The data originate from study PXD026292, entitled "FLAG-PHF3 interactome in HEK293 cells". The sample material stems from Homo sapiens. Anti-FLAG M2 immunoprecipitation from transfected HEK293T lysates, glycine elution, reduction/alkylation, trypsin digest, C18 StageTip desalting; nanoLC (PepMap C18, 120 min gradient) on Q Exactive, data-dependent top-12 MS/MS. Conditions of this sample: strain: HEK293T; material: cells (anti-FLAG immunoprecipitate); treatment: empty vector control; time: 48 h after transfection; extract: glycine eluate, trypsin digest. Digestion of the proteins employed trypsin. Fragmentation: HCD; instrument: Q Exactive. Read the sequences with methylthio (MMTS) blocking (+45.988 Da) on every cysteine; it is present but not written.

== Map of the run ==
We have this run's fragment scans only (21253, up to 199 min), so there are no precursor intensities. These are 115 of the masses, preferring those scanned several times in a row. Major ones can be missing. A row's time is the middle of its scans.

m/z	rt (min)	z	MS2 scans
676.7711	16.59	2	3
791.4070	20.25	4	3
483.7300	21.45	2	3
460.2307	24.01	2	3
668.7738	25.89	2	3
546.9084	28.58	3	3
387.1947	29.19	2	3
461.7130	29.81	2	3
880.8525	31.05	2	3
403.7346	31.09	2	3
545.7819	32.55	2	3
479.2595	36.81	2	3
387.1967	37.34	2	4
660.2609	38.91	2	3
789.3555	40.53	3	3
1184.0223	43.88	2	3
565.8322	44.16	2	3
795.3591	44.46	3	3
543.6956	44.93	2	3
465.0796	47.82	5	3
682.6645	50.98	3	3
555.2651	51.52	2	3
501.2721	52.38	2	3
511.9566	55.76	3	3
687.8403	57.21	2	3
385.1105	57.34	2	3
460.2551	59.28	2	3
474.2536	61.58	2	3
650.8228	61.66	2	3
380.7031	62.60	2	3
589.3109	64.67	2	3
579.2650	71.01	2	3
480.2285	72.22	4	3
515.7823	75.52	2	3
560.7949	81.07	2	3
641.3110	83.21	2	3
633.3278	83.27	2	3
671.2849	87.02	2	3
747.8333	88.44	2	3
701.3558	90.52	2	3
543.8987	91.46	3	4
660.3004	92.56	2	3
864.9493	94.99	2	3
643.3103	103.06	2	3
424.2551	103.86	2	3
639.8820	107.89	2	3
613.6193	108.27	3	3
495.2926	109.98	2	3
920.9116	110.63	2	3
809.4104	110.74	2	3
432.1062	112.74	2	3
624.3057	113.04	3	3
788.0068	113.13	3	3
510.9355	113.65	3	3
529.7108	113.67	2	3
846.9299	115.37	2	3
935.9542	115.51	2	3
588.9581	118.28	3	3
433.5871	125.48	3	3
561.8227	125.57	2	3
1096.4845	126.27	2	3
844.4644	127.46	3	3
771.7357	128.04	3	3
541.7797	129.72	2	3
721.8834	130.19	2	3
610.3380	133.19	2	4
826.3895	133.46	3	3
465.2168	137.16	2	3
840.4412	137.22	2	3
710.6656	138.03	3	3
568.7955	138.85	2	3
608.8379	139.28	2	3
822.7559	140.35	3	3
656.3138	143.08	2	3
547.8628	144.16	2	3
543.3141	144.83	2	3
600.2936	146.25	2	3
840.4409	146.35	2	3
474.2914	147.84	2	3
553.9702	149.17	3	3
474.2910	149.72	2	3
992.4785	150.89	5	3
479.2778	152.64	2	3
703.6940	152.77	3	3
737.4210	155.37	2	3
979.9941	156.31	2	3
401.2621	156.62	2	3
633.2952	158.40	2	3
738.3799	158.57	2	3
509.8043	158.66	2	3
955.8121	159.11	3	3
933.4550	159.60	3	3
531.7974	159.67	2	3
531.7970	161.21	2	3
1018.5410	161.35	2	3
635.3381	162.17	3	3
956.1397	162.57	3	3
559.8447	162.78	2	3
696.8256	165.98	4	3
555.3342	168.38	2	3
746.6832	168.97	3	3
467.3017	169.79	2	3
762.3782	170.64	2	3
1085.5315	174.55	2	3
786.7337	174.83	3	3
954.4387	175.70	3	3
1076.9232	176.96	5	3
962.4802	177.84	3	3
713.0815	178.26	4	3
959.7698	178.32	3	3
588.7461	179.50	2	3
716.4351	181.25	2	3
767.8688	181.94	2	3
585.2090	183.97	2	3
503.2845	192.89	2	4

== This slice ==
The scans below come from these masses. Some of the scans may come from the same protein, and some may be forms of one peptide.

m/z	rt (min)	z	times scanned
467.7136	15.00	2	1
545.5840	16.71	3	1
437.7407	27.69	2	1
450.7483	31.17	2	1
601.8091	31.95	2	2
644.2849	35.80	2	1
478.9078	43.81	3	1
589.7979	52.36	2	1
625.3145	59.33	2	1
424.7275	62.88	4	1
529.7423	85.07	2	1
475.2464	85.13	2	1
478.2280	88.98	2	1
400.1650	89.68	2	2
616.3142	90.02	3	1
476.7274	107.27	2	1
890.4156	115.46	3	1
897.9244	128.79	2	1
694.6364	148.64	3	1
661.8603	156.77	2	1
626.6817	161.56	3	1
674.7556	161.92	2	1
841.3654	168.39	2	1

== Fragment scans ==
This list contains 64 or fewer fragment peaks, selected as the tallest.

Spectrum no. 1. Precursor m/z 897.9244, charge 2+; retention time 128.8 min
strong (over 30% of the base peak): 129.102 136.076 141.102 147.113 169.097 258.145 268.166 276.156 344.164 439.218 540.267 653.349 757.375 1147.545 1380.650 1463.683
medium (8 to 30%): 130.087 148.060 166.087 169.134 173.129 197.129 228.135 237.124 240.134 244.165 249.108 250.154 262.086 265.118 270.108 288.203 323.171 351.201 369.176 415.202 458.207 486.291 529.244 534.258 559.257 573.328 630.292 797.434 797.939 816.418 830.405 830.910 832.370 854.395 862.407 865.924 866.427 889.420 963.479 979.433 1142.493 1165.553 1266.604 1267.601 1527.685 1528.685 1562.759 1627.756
Best match: APVM(+15.99)NTW(+15.99)FYITYEK
Assignment confidence: 90%
Runners-up: none
Protein: Spindlin-1 (SPIN1, Q9Y657) (or a close relative)
Fragment ions:
mz,ion
129.10,y(1)-H2O+
130.09,y(1)-NH3+
136.08,imm. Y
141.10,a(2)+
147.11,y(1)+
169.10,b(2)+
169.13,internal-PV-CO
197.13,internal-PV
237.12,internal-TY-CO
250.15,b(3)-H2O+
258.15,y(2)-H2O+
262.09,internal-M(+15.99)N
265.12,internal-TY
268.17,b(3)+
276.16,y(2)+
344.16,internal-PVM(+15.99)
351.20,b(4)-CH4SO+
415.20,b(4)+
439.22,y(3)+
458.21,internal-PVM(+15.99)N
529.24,b(5)+
540.27,y(4)+
559.26,internal-PVM(+15.99)NT
630.29,b(6)+
653.35,y(5)+
816.42,y(6)+
830.41,y(13)-CH4SO++
830.91,y(13)-CH4SO++ 13C
832.37,b(7)+
862.41,y(13)++
865.92,p-CH4SO++
866.43,p-CH4SO++ 13C
963.48,y(7)+
979.43,b(8)+
1142.49,b(9)+
1147.55,y(8)-H2O+
1165.55,y(8)+
1266.60,y(9)+
1267.60,y(9)+ 13C
1380.65,y(10)+
1463.68,y(11)-CH4SO+
1527.69,y(11)+
1528.69,y(11)+ 13C
1562.76,y(12)-CH4SO+

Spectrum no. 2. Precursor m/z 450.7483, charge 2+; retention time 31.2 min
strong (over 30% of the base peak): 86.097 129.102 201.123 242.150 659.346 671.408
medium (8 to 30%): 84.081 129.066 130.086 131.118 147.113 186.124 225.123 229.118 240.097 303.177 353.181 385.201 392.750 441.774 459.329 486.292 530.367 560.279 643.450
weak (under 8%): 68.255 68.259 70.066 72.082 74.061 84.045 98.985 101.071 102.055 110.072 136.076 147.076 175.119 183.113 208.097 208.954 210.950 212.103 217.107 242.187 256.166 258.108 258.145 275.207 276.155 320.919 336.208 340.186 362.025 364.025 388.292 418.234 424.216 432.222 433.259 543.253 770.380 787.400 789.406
Best match: LQVQEQR
Assignment confidence: 99%
Runners-up: none
Protein: Transmembrane protein 9B (TMEM9B, Q9NQ34) (or a close relative)
Fragment ions:
mz,ion
72.08,imm. V
84.05,imm. E-H2O
86.10,imm. L/I
101.07,imm. Q
102.06,imm. E
175.12,y(1)+
225.12,b(2)-NH3+
242.15,b(2)+
303.18,y(2)+
385.20,y(6)-H2O++
432.22,y(3)+
543.25,y(4)-NH3+
560.28,y(4)+
659.35,y(5)+
770.38,y(6)-NH3+
787.40,y(6)+

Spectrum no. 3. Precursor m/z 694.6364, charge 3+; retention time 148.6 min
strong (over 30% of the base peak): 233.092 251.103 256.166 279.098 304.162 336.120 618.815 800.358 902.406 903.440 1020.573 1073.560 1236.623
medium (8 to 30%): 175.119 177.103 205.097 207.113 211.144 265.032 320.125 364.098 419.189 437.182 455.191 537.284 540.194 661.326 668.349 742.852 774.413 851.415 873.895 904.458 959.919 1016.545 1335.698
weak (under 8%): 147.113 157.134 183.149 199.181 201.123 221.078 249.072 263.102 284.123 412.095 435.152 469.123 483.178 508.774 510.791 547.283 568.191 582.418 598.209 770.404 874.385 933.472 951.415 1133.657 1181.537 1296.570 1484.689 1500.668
Best match: YDGFDCVYGLELNKDER
Assignment confidence: 99%
Runners-up: none
Protein: Spindlin-1 (SPIN1, Q9Y657)
Fragment ions:
mz,ion
175.12,y(1)+
177.10,internal-GF-CO
205.10,internal-GF
221.08,internal-CV-CO
249.07,internal-CV
251.10,a(2)+
263.10,internal-FD
265.03,internal-DC
279.10,b(2)+
304.16,y(2)+
320.13,internal-DGF
336.12,b(3)+
364.10,internal-DCV
419.19,y(3)+
435.15,internal-DGFD
469.12,internal-GFDC
508.77,y(8)++
537.28,y(9)++
547.28,y(4)+
598.21,b(5)+
618.82,y(10)++
661.33,y(5)+
668.35,y(11)++
742.85,y(12)++
774.41,y(6)+
800.36,y(13)++
873.90,y(14)++
902.41,y(15)++
951.42,y(16)-NH3++
959.92,y(16)++
1016.55,y(8)+
1073.56,y(9)+
1236.62,y(10)+
1335.70,y(11)+
1484.69,y(12)+

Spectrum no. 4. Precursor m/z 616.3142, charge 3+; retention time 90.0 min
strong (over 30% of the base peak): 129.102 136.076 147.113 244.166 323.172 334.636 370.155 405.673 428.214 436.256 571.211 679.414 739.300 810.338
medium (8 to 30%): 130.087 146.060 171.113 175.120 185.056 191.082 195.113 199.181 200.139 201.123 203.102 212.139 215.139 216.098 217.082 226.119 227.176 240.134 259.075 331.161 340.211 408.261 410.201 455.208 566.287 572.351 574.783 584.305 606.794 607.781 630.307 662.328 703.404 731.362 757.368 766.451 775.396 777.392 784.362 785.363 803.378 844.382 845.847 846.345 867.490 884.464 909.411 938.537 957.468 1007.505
Best match: HGGVCAPAAVATSPPGAIPK
Assignment confidence: 99%
Runners-up: none
Protein: Transforming acidic coiled-coil-containing protein 3 (TACC3, Q9Y6A5)
Fragment ions:
mz,ion
129.10,y(1)-H2O+
130.09,y(1)-NH3+
147.11,y(1)+
226.12,internal-PGA
240.13,internal-APA
244.17,y(2)+
323.17,internal-PPGA
334.64,b(7)++
340.21,y(7)++
370.16,b(8)++
405.67,b(9)++
436.26,internal-PPGAI
455.21,b(10)++
571.21,b(6)+
679.41,y(7)+
739.30,b(8)+
766.45,y(8)+
810.34,b(9)+
867.49,y(9)+
909.41,b(10)+
938.54,y(10)+

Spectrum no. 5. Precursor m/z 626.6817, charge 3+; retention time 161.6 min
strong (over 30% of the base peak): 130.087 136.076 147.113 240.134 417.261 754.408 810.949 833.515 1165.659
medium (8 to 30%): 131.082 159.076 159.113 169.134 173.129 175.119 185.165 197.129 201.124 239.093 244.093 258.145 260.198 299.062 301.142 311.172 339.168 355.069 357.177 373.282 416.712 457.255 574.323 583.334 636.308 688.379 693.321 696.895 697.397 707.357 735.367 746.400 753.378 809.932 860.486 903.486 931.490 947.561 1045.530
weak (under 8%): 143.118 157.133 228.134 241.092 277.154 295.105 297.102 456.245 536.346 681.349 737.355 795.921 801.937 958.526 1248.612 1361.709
Best match: no peptide assigned

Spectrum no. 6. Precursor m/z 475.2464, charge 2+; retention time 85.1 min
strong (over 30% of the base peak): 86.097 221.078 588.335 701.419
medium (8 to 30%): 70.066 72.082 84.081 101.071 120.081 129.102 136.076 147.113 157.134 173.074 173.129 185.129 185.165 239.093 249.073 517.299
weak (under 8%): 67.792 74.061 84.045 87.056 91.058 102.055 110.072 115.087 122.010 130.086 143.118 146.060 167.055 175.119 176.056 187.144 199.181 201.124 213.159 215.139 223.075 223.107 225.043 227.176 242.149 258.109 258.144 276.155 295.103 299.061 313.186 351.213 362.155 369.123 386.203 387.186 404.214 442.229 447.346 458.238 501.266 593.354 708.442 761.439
Best match: CVIALQEK
Assignment confidence: 99%
Runners-up: none
Protein: Catenin alpha-1 (CTNNA1, P35221)
Fragment ions:
mz,ion
72.08,imm. V
84.05,imm. E-H2O
84.08,imm. K-NH3
86.10,imm. L/I
101.07,imm. Q
102.06,imm. E
122.01,a(1)+
129.10,y(1)-H2O+
130.09,y(1)-NH3+
147.11,y(1)+
157.13,internal-IA-CO
185.13,internal-IA
185.17,internal-VI-CO
213.16,internal-VI
221.08,a(2)+
242.15,internal-LQ
249.07,b(2)+
258.11,internal-QE
258.14,y(2)-H2O+
276.16,y(2)+
313.19,internal-ALQ
351.21,y(6)++
362.16,b(3)+
386.20,y(3)-H2O+
387.19,y(3)-NH3+
404.21,y(3)+
442.23,internal-ALQE
517.30,y(4)+
588.34,y(5)+
701.42,y(6)+

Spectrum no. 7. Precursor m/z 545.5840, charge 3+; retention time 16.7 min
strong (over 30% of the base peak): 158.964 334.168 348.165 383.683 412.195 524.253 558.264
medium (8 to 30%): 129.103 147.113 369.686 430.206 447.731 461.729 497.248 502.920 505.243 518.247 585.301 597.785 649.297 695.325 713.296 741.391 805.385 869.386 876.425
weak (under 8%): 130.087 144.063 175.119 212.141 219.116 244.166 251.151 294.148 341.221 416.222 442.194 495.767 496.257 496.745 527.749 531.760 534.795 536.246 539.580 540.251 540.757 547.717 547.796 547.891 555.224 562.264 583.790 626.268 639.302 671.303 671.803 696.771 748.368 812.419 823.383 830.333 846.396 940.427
Best match: SRADAGHAGVSANM(+15.99)M(+15.99)K
Assignment confidence: 99%
Runners-up: none
Protein: Spindlin-1 (SPIN1, Q9Y657)
Fragment ions:
mz,ion
129.10,y(1)-H2O+
130.09,y(1)-NH3+
147.11,y(1)+
294.15,y(2)+
348.17,b(7)++
383.68,b(8)++
412.20,b(9)++
430.21,b(4)+
461.73,b(10)++
505.24,b(11)++
524.25,p-CH4SO+++
531.76,b(12)-H2O++
539.58,p-H2O+++
540.25,b(6)-H2O+
555.22,y(4)+
558.26,b(6)+
562.26,y(5)-CH4SO+
597.79,b(13)++
626.27,y(5)+
649.30,y(6)-CH4SO+
671.30,b(14)++
671.80,b(14)++ 13C
695.33,b(7)+
713.30,y(6)+
748.37,y(7)-CH4SO+
805.39,y(8)-CH4SO+
823.38,b(9)+
869.39,y(8)+
876.43,y(9)-CH4SO+
940.43,y(9)+

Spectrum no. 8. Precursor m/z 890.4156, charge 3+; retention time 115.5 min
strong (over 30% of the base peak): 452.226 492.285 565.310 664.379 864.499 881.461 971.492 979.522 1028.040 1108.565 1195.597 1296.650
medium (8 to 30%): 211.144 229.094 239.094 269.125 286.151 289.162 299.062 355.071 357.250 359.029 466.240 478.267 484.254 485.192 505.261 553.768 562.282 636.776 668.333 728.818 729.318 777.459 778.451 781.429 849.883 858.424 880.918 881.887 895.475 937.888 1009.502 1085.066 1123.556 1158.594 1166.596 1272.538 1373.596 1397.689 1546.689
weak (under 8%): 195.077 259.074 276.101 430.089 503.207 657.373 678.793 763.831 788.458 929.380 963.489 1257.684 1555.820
Best match: ERPTPSLNNNCTTSEDSLVLYNR
Assignment confidence: 99%
Runners-up: none
Protein: Bifunctional glutamate/proline--tRNA ligase (EPRS1, P07814)
Fragment ions:
mz,ion
229.09,internal-NN
269.13,b(2)-NH3+
286.15,b(2)+
289.16,y(2)+
452.23,y(3)+
466.24,b(4)-H2O+
484.25,b(4)+
505.26,b(9)++
553.77,b(10)-NH3++
562.28,b(10)++
565.31,y(4)+
636.78,b(11)++
664.38,y(5)+
668.33,b(6)+
678.79,b(12)-NH3++
728.82,b(13)-H2O++
729.32,b(13)-NH3++
777.46,y(6)+
781.43,b(7)+
864.50,y(7)+
895.48,b(8)+
937.89,b(17)-H2O++
979.52,y(8)+
1009.50,b(9)+
1108.57,y(9)+
1123.56,b(10)+
1195.60,y(10)+
1272.54,b(11)+
1296.65,y(11)+
1373.60,b(12)+
1397.69,y(12)+
1546.69,y(13)+

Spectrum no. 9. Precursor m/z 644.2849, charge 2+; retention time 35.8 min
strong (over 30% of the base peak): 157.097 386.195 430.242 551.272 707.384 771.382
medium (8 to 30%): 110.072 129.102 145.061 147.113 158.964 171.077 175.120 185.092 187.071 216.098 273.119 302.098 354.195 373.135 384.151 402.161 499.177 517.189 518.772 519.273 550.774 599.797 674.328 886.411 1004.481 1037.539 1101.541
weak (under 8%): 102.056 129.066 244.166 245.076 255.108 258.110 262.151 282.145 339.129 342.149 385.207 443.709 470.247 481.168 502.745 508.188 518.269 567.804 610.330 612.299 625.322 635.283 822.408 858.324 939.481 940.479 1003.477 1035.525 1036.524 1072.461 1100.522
Best match: SGAGEDPPM(+15.99)PASR
Assignment confidence: 99%
Runners-up: none
Protein: Transforming acidic coiled-coil-containing protein 3 (TACC3, Q9Y6A5)
Fragment ions:
mz,ion
102.06,imm. E
129.07,internal-GA
145.06,b(2)+
175.12,y(1)+
187.07,internal-GE
216.10,b(3)+
245.08,internal-ED
255.11,b(4)-H2O+
258.11,internal-AGE
262.15,y(2)+
273.12,b(4)+
302.10,internal-GED
342.15,internal-PPM(+15.99)
354.20,y(7)-CH4SO++
373.14,internal-AGED
384.15,b(5)-H2O+
386.20,y(7)++
402.16,b(5)+
430.24,y(4)+
443.71,y(8)++
499.18,b(6)-H2O+
517.19,b(6)+
610.33,y(6)-CH4SO+
635.28,p-H2O++
674.33,y(6)+
707.38,y(7)-CH4SO+
771.38,y(7)+
822.41,y(8)-CH4SO+
858.32,b(9)+
886.41,y(8)+

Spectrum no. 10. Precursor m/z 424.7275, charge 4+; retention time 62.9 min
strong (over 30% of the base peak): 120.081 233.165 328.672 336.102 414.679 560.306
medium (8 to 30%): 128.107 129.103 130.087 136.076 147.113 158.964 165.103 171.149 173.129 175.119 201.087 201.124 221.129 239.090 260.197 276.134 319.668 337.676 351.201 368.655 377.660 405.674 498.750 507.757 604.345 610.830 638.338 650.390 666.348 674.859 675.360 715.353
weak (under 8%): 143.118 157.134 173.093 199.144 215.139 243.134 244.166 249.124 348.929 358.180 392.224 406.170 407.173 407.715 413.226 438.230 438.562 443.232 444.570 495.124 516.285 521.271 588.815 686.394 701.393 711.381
Best match: VTFQTPLRDPQTHR
Assignment confidence: 99%
Runners-up: none
Protein: Transforming acidic coiled-coil-containing protein 3 (TACC3, Q9Y6A5)
Fragment ions:
mz,ion
120.08,imm. F
173.13,a(2)+
175.12,y(1)+
201.12,b(2)+
413.23,y(3)+
521.27,b(9)-NH3++
560.31,y(9)++
610.83,y(10)++
638.34,y(5)+
666.35,y(11)-NH3++
674.86,y(11)++
675.36,y(11)++ 13C

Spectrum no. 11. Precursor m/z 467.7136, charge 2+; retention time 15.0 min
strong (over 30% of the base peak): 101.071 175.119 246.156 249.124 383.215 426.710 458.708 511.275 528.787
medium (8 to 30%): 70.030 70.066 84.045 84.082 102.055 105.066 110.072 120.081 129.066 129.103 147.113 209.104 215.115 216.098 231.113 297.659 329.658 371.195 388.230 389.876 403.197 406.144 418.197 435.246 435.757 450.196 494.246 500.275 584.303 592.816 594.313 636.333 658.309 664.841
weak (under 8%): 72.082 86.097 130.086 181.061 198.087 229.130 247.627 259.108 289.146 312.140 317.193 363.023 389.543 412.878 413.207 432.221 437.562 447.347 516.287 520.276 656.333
Best match: EFM(+15.99)QHAR
Assignment confidence: 99%
Runners-up: none
Protein: Large ribosomal subunit protein mL45 (MRPL45, Q9BRJ2)
Fragment ions:
mz,ion
84.05,imm. E-H2O
101.07,imm. Q
102.06,a(1)+
110.07,imm. H
120.08,imm. F
175.12,y(1)+
229.13,y(2)-NH3+
246.16,y(2)+
247.63,y(4)-NH3++
249.12,a(2)+
259.11,b(2)-H2O+
297.66,y(5)-CH4SO++
329.66,y(5)++
371.20,y(6)-CH4SO++
383.22,y(3)+
403.20,y(6)++
406.14,b(3)-H2O+
458.71,p-H2O++
494.25,y(4)-NH3+
511.28,y(4)+
594.31,y(5)-CH4SO+
658.31,y(5)+

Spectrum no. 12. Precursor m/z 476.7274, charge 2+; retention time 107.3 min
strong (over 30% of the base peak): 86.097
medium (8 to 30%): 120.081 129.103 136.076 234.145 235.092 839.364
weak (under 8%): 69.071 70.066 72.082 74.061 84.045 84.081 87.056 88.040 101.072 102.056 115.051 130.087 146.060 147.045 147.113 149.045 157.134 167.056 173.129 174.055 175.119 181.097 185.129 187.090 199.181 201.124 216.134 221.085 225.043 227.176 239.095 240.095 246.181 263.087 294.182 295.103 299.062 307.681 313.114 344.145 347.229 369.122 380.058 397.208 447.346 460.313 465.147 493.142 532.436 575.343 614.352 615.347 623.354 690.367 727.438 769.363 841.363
Best match: ICDDLISK
Assignment confidence: 99%
Runners-up: none
Protein: Transforming acidic coiled-coil-containing protein 3 (TACC3, Q9Y6A5)
Fragment ions:
mz,ion
84.08,imm. K-NH3
86.10,imm. L/I
88.04,imm. D
129.10,y(1)-H2O+
130.09,y(1)-NH3+
147.11,y(1)+
173.13,internal-IS-CO
199.18,internal-LI-CO
201.12,internal-IS
216.13,y(2)-H2O+
227.18,internal-LI
234.15,y(2)+
235.09,a(2)+
263.09,b(2)+
344.15,internal-DDL
347.23,y(3)+
380.06,internal-CDD
460.31,y(4)+
465.15,a(4)+
493.14,b(4)+
575.34,y(5)+
690.37,y(6)+
839.36,y(7)+

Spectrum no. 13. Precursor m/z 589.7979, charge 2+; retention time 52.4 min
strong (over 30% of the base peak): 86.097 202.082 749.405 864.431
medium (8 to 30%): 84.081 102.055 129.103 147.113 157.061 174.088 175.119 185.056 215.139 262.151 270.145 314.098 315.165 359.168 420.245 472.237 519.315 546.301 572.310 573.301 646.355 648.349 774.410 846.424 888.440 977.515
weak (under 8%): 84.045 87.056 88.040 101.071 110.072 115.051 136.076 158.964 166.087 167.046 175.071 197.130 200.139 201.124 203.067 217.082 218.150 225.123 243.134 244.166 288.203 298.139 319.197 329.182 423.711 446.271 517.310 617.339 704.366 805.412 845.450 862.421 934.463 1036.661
Best match: SNLDTEVTTAK
Assignment confidence: 99%
Runners-up: none
Protein: Dual E2 ubiquitin-conjugating enzyme/E3 ubiquitin-protein ligase BIRC6 (BIRC6, Q9NR09)
Fragment ions:
mz,ion
84.05,imm. E-H2O
84.08,imm. K-NH3
86.10,imm. L/I
87.06,imm. N
88.04,imm. D
102.06,imm. E
129.10,y(1)-H2O+
147.11,y(1)+
174.09,a(2)+
185.06,b(2)-NH3+
200.14,y(2)-H2O+
201.12,y(2)-NH3+
202.08,b(2)+
217.08,internal-DT
218.15,y(2)+
298.14,b(3)-NH3+
315.17,b(3)+
319.20,y(3)+
420.25,y(4)+
423.71,y(8)-H2O++
519.32,y(5)+
749.41,y(7)+
846.42,y(8)-H2O+
864.43,y(8)+
977.52,y(9)+
Another precursor seems to contribute: ELETSGGGISAR, charge 2, m/z 588.80; its peaks: y(1)+ 175.12, b(2)+ 243.13, y(4)+ 446.27, y(7)+ 617.34, y(8)+ 704.37, y(9)+ 805.41, y(10)+ 934.46

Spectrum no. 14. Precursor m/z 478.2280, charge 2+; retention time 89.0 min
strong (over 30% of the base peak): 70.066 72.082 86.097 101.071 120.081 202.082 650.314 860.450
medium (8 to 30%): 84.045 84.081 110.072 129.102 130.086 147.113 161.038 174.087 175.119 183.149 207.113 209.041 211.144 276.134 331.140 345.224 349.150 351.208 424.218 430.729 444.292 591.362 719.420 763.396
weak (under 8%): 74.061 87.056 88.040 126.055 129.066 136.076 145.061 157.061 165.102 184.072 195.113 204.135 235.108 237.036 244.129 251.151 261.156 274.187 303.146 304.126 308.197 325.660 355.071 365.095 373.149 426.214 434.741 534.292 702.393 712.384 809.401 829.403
Best match: SCQFVAVR
Assignment confidence: 99%
Runners-up: none
Protein: Bifunctional glutamate/proline--tRNA ligase (EPRS1, P07814)
Fragment ions:
mz,ion
72.08,imm. V
84.05,imm. Q-NH3
101.07,imm. Q
120.08,imm. F
175.12,y(1)+
209.04,a(2)+
237.04,b(2)+
274.19,y(2)+
345.22,y(3)+
365.10,b(3)+
444.29,y(4)+
591.36,y(5)+
702.39,y(6)-NH3+
719.42,y(6)+

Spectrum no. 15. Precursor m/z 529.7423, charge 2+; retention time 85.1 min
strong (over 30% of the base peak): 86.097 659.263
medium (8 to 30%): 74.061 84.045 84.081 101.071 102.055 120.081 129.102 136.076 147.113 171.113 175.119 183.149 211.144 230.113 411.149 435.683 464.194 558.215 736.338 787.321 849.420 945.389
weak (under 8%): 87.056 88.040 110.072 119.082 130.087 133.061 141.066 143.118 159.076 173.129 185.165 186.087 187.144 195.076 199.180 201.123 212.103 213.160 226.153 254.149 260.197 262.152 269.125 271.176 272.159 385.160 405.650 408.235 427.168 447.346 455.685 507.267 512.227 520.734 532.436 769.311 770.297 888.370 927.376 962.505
Best match: LGTQTFCSR
Assignment confidence: 99%
Runners-up: none
Protein: Extended synaptotagmin-1 (ESYT1, Q9BSJ8)
Fragment ions:
mz,ion
74.06,imm. T
84.05,imm. Q-NH3
86.10,imm. L/I
101.07,imm. Q
120.08,imm. F
141.07,internal-GT-H2O
143.12,a(2)+
159.08,internal-GT
171.11,b(2)+
175.12,y(1)+
212.10,internal-TQ-H2O
230.11,internal-TQ
254.15,b(3)-H2O+
262.15,y(2)+
272.16,b(3)+
385.16,y(6)-H2O++
411.15,y(3)+
435.68,y(7)-H2O++
464.19,y(8)-H2O++
520.73,p-H2O++
558.22,y(4)+
659.26,y(5)+
769.31,y(6)-H2O+
770.30,y(6)-NH3+
787.32,y(6)+
888.37,y(7)+
927.38,y(8)-H2O+
945.39,y(8)+

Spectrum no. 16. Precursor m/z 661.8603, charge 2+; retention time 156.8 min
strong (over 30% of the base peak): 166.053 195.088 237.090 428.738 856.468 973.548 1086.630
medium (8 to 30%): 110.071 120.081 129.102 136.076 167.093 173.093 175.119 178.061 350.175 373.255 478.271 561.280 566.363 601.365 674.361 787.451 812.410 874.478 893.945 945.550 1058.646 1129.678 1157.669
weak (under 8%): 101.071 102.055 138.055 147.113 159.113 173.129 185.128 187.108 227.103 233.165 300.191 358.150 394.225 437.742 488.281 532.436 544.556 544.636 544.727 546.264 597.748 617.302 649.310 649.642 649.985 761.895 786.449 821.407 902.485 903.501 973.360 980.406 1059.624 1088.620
Best match: RFAADIISVLAM(+15.99)
Assignment confidence: 99%
Runners-up: none
Protein: 26S proteasome non-ATPase regulatory subunit 2 (PSMD2, Q13200)
Fragment ions:
mz,ion
102.06,y(1)-CH4SO+
120.08,imm. F
159.11,internal-SV-CO
166.05,y(1)+
173.09,y(2)-CH4SO+
185.13,internal-LA
187.11,internal-SV
237.09,y(2)+
300.19,internal-ISV
350.18,y(3)+
394.23,b(7)++
428.74,b(8)-H2O++
437.74,b(8)++
478.27,b(9)-H2O++
561.28,b(5)+
674.36,b(6)+
787.45,b(7)+
856.47,b(8)-H2O+
874.48,b(8)+
945.55,a(9)+
973.55,b(9)+
1086.63,b(10)+
1129.68,a(11)+
1157.67,b(11)+

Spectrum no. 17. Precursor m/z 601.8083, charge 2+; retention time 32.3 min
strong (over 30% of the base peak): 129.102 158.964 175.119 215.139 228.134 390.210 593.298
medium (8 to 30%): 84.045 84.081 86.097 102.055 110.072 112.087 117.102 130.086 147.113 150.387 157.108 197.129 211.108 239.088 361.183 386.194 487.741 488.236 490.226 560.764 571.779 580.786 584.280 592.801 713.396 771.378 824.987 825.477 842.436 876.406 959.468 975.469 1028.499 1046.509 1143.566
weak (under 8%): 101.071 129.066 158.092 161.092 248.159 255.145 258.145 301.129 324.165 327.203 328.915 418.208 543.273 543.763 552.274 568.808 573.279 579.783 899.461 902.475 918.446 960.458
Best match: RQVSIEEGER
Assignment confidence: 99%
Runners-up: none
Protein: Ras-related protein Rab-6A (RAB6A, P20340) (or a close relative)
Fragment ions:
mz,ion
84.05,imm. E-H2O
86.10,imm. L/I
101.07,imm. Q
102.06,imm. E
112.09,imm. R-NH3
157.11,y(1)-H2O+
158.09,y(1)-NH3+
175.12,y(1)+
301.13,y(5)-H2O++
361.18,y(3)+
490.23,y(4)+
592.80,p-H2O++
593.30,p-NH3++
713.40,b(6)+
842.44,b(7)+
899.46,b(8)+
918.45,y(8)+
1028.50,b(9)+
1046.51,y(9)+

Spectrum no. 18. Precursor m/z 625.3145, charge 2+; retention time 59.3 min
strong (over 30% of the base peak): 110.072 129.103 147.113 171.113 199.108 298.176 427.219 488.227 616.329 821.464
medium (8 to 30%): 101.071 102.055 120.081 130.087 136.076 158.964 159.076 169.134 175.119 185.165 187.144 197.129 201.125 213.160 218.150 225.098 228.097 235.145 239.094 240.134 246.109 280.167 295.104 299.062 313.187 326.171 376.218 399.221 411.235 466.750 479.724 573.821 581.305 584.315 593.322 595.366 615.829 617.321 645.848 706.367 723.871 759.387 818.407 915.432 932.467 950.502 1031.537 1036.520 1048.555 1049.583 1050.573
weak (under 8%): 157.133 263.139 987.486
Best match: HSM(+15.99)LFIEASAK
Assignment confidence: 90%
Runners-up: none
Protein: Ras-related protein Rab-18 (RAB18, Q9NP72)
Fragment ions:
mz,ion
102.06,imm. E
110.07,imm. H
120.08,imm. F
129.10,y(1)-H2O+
130.09,y(1)-NH3+
147.11,y(1)+
201.13,y(2)-NH3+
218.15,y(2)+
225.10,b(2)+
376.22,y(4)+
488.23,y(5)-NH3+

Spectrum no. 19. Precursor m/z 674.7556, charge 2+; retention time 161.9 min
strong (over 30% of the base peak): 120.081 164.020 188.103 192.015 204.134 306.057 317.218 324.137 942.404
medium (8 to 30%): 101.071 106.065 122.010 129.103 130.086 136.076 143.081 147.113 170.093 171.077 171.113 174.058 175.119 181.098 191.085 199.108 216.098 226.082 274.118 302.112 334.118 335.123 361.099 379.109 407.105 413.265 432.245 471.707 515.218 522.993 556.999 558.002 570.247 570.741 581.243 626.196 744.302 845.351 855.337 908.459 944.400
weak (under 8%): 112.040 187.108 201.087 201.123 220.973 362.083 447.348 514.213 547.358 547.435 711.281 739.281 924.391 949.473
Best match: (+42.01)-CNTPTYCDLGK
Assignment confidence: 99%
Runners-up: none
Protein: Non-selective voltage-gated ion channel VDAC3 (VDAC3, Q9Y277)
Fragment ions:
mz,ion
129.10,y(1)-H2O+
130.09,y(1)-NH3+
136.08,imm. Y
147.11,y(1)+
164.02,a(1)+
171.11,internal-LG
181.10,internal-TP-H2O
187.11,y(2)-NH3+
188.10,internal-NT-CO
192.02,b(1)+
199.11,internal-TP
204.13,y(2)+
216.10,internal-NT
306.06,b(2)+
317.22,y(3)+
379.11,a(3)+
407.11,b(3)+
432.25,y(4)+
471.71,y(8)++
570.25,y(10)-H2O++
570.74,y(10)-NH3++
581.24,y(5)+
626.20,internal-PTYCD
739.28,internal-PTYCDL
744.30,y(6)+
845.35,y(7)+
924.39,y(8)-H2O+
942.40,y(8)+

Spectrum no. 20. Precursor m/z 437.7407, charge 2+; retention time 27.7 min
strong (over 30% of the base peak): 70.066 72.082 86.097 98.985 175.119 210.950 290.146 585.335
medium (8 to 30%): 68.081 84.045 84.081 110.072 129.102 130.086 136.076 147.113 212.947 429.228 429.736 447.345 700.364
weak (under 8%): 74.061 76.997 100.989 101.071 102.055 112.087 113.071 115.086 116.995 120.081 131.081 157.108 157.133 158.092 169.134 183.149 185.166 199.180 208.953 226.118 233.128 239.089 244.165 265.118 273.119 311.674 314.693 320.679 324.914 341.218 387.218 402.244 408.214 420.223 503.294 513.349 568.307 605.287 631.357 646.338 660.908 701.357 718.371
Best match: RLLSDDR
Assignment confidence: 95%
Runners-up: none
Protein: GPI-anchor transamidase (PIGK, Q92643)
Fragment ions:
mz,ion
86.10,imm. L/I
112.09,imm. R-NH3
157.11,y(1)-H2O+
158.09,y(1)-NH3+
175.12,y(1)+
273.12,y(2)-NH3+
290.15,y(2)+
429.23,p-NH3++
568.31,b(5)-NH3+
585.34,b(5)+
605.29,y(5)+
700.36,b(6)+
718.37,y(6)+

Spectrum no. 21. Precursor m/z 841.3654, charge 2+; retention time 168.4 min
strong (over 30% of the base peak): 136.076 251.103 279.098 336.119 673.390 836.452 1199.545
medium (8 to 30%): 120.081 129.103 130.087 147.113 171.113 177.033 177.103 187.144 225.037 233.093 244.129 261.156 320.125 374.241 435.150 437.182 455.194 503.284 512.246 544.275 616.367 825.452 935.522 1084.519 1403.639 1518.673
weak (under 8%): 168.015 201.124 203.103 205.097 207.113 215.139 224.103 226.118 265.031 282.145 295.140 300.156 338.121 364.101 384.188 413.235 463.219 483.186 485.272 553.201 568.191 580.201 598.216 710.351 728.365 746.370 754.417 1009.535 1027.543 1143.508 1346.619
Against scan 3, this peptide measures about 400.17 Da lighter. Shared peaks include that scan's b(2)+, b(3)+ and b(5)+. Moved by the same mass: scan 3's y(4)+ to 147.11 (y(1)+ here), y(5)+ to 261.16 (y(2)+ here), y(6)+ to 374.24 (y(3)+ here), y(8)+ to 616.37 (y(5)+ here), y(9)+ to 673.39 (y(6)+ here).
Best match: YDGFDCVYGLELNK
Assignment confidence: 99%
Runners-up: none
Protein: Spindlin-1 (SPIN1, Q9Y657)
Fragment ions:
mz,ion
120.08,imm. F
129.10,y(1)-H2O+
130.09,y(1)-NH3+
136.08,imm. Y
147.11,y(1)+
171.11,internal-GL
177.10,internal-GF-CO
205.10,internal-GF
244.13,y(2)-NH3+
251.10,a(2)+
261.16,y(2)+
265.03,internal-DC
279.10,b(2)+
282.15,internal-GLE-H2O
300.16,internal-GLE
320.13,internal-DGF
336.12,b(3)+
364.10,internal-DCV
374.24,y(3)+
435.15,internal-DGFD
455.19,a(4)+
463.22,internal-YGLE
483.19,b(4)+
485.27,y(4)-H2O+
503.28,y(4)+
580.20,b(5)-H2O+
598.22,b(5)+
616.37,y(5)+
673.39,y(6)+
836.45,y(7)+
935.52,y(8)+
1084.52,y(9)+
1199.55,y(10)+
1346.62,y(11)+
1403.64,y(12)+
1518.67,y(13)+

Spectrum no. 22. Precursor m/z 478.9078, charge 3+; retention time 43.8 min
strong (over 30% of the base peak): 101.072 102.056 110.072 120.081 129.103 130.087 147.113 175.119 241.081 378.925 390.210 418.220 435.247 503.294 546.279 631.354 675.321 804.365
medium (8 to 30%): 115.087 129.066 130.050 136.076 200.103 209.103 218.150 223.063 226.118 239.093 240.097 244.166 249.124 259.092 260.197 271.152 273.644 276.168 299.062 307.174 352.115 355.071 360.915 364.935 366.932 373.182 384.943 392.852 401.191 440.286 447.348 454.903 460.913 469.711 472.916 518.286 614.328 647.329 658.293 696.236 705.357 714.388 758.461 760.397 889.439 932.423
Best match: RNFQEEQINTR
Assignment confidence: 99%
Runners-up: none
Protein: DnaJ homolog subfamily C member 10 (DNAJC10, Q8IXB1)
Fragment ions:
mz,ion
101.07,imm. Q
102.06,imm. E
120.08,imm. F
175.12,y(1)+
241.08,internal-EE-H2O
259.09,internal-EE
271.15,b(2)+
273.64,b(4)++
276.17,y(2)+
307.17,y(5)-H2O++
373.18,y(3)-NH3+
390.21,y(3)+
401.19,b(3)-NH3+
418.22,b(3)+
503.29,y(4)+
518.29,a(4)+
546.28,b(4)+
614.33,y(5)-NH3+
631.35,y(5)+
647.33,a(5)+
658.29,b(5)-NH3+
675.32,b(5)+
760.40,y(6)+
804.37,b(6)+
889.44,y(7)+
932.42,b(7)+

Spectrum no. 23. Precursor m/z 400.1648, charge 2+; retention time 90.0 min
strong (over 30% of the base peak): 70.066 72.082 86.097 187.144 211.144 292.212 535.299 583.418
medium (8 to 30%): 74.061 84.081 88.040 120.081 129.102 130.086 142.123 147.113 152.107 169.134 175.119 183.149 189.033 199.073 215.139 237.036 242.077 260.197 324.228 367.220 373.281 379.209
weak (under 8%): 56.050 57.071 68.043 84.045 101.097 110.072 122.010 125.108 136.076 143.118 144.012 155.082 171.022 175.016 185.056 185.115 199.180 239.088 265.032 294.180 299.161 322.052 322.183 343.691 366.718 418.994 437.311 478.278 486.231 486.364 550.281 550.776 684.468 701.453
Best match: DCGVGFR
Assignment confidence: 98%
Runners-up: none
Protein: Midkine (MDK, P21741)
Fragment ions:
mz,ion
72.08,imm. V
88.04,a(1)+
120.08,imm. F
175.12,y(1)+
237.04,a(2)+
265.03,b(2)+
322.05,b(3)+
322.18,y(2)+
379.21,y(3)+
478.28,y(4)+
535.30,y(5)+

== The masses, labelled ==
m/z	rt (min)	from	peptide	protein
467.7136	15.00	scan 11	EFM(+15.99)QHAR	MRPL45
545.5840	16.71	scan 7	SRADAGHAGVSANM(+15.99)M(+15.99)K	SPIN1
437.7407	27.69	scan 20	RLLSDDR	PIGK
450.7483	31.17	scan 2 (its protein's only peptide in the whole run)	LQVQEQR	TMEM9B (or a close relative) (rests on one peptide)
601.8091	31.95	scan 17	RQVSIEEGER	RAB6A (or a close relative)
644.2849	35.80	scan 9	SGAGEDPPM(+15.99)PASR	TACC3
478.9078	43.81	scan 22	RNFQEEQINTR	DNAJC10
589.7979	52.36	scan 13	SNLDTEVTTAK	BIRC6
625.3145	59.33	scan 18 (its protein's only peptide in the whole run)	HSM(+15.99)LFIEASAK	RAB18 (rests on one peptide)
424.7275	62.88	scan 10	VTFQTPLRDPQTHR	TACC3
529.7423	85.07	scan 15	LGTQTFCSR	ESYT1
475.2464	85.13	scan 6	CVIALQEK	CTNNA1
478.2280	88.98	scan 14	SCQFVAVR	EPRS1
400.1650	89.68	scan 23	DCGVGFR	MDK
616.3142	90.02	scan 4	HGGVCAPAAVATSPPGAIPK	TACC3
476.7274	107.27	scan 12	ICDDLISK	TACC3
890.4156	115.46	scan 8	ERPTPSLNNNCTTSEDSLVLYNR	EPRS1
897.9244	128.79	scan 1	APVM(+15.99)NTW(+15.99)FYITYEK	SPIN1 (or a close relative)
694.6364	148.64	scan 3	YDGFDCVYGLELNKDER	SPIN1
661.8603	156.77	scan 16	RFAADIISVLAM(+15.99)	PSMD2
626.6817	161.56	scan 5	unknown	-
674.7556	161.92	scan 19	(+42.01)-CNTPTYCDLGK	VDAC3
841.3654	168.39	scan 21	YDGFDCVYGLELNK	SPIN1

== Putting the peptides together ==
- Scans 1, 3, 7 and 21: 4 peptides of Spindlin-1 (SPIN1, Q9Y657). These scans cover residues 13-28, 91-107 and 159-172 of its 262 residues. 1 of the peptides could also come from a close relative.
- Scans 4, 9, 10 and 12: 4 peptides of Transforming acidic coiled-coil-containing protein 3 (TACC3, Q9Y6A5). These scans cover residues 55-68, 238-257, 388-400 and 827-834 of its 838 residues.
- Scans 8 and 14: 2 peptides of Bifunctional glutamate/proline--tRNA ligase (EPRS1, P07814). These scans cover residues 734-756 and 1376-1383 of its 1512 residues.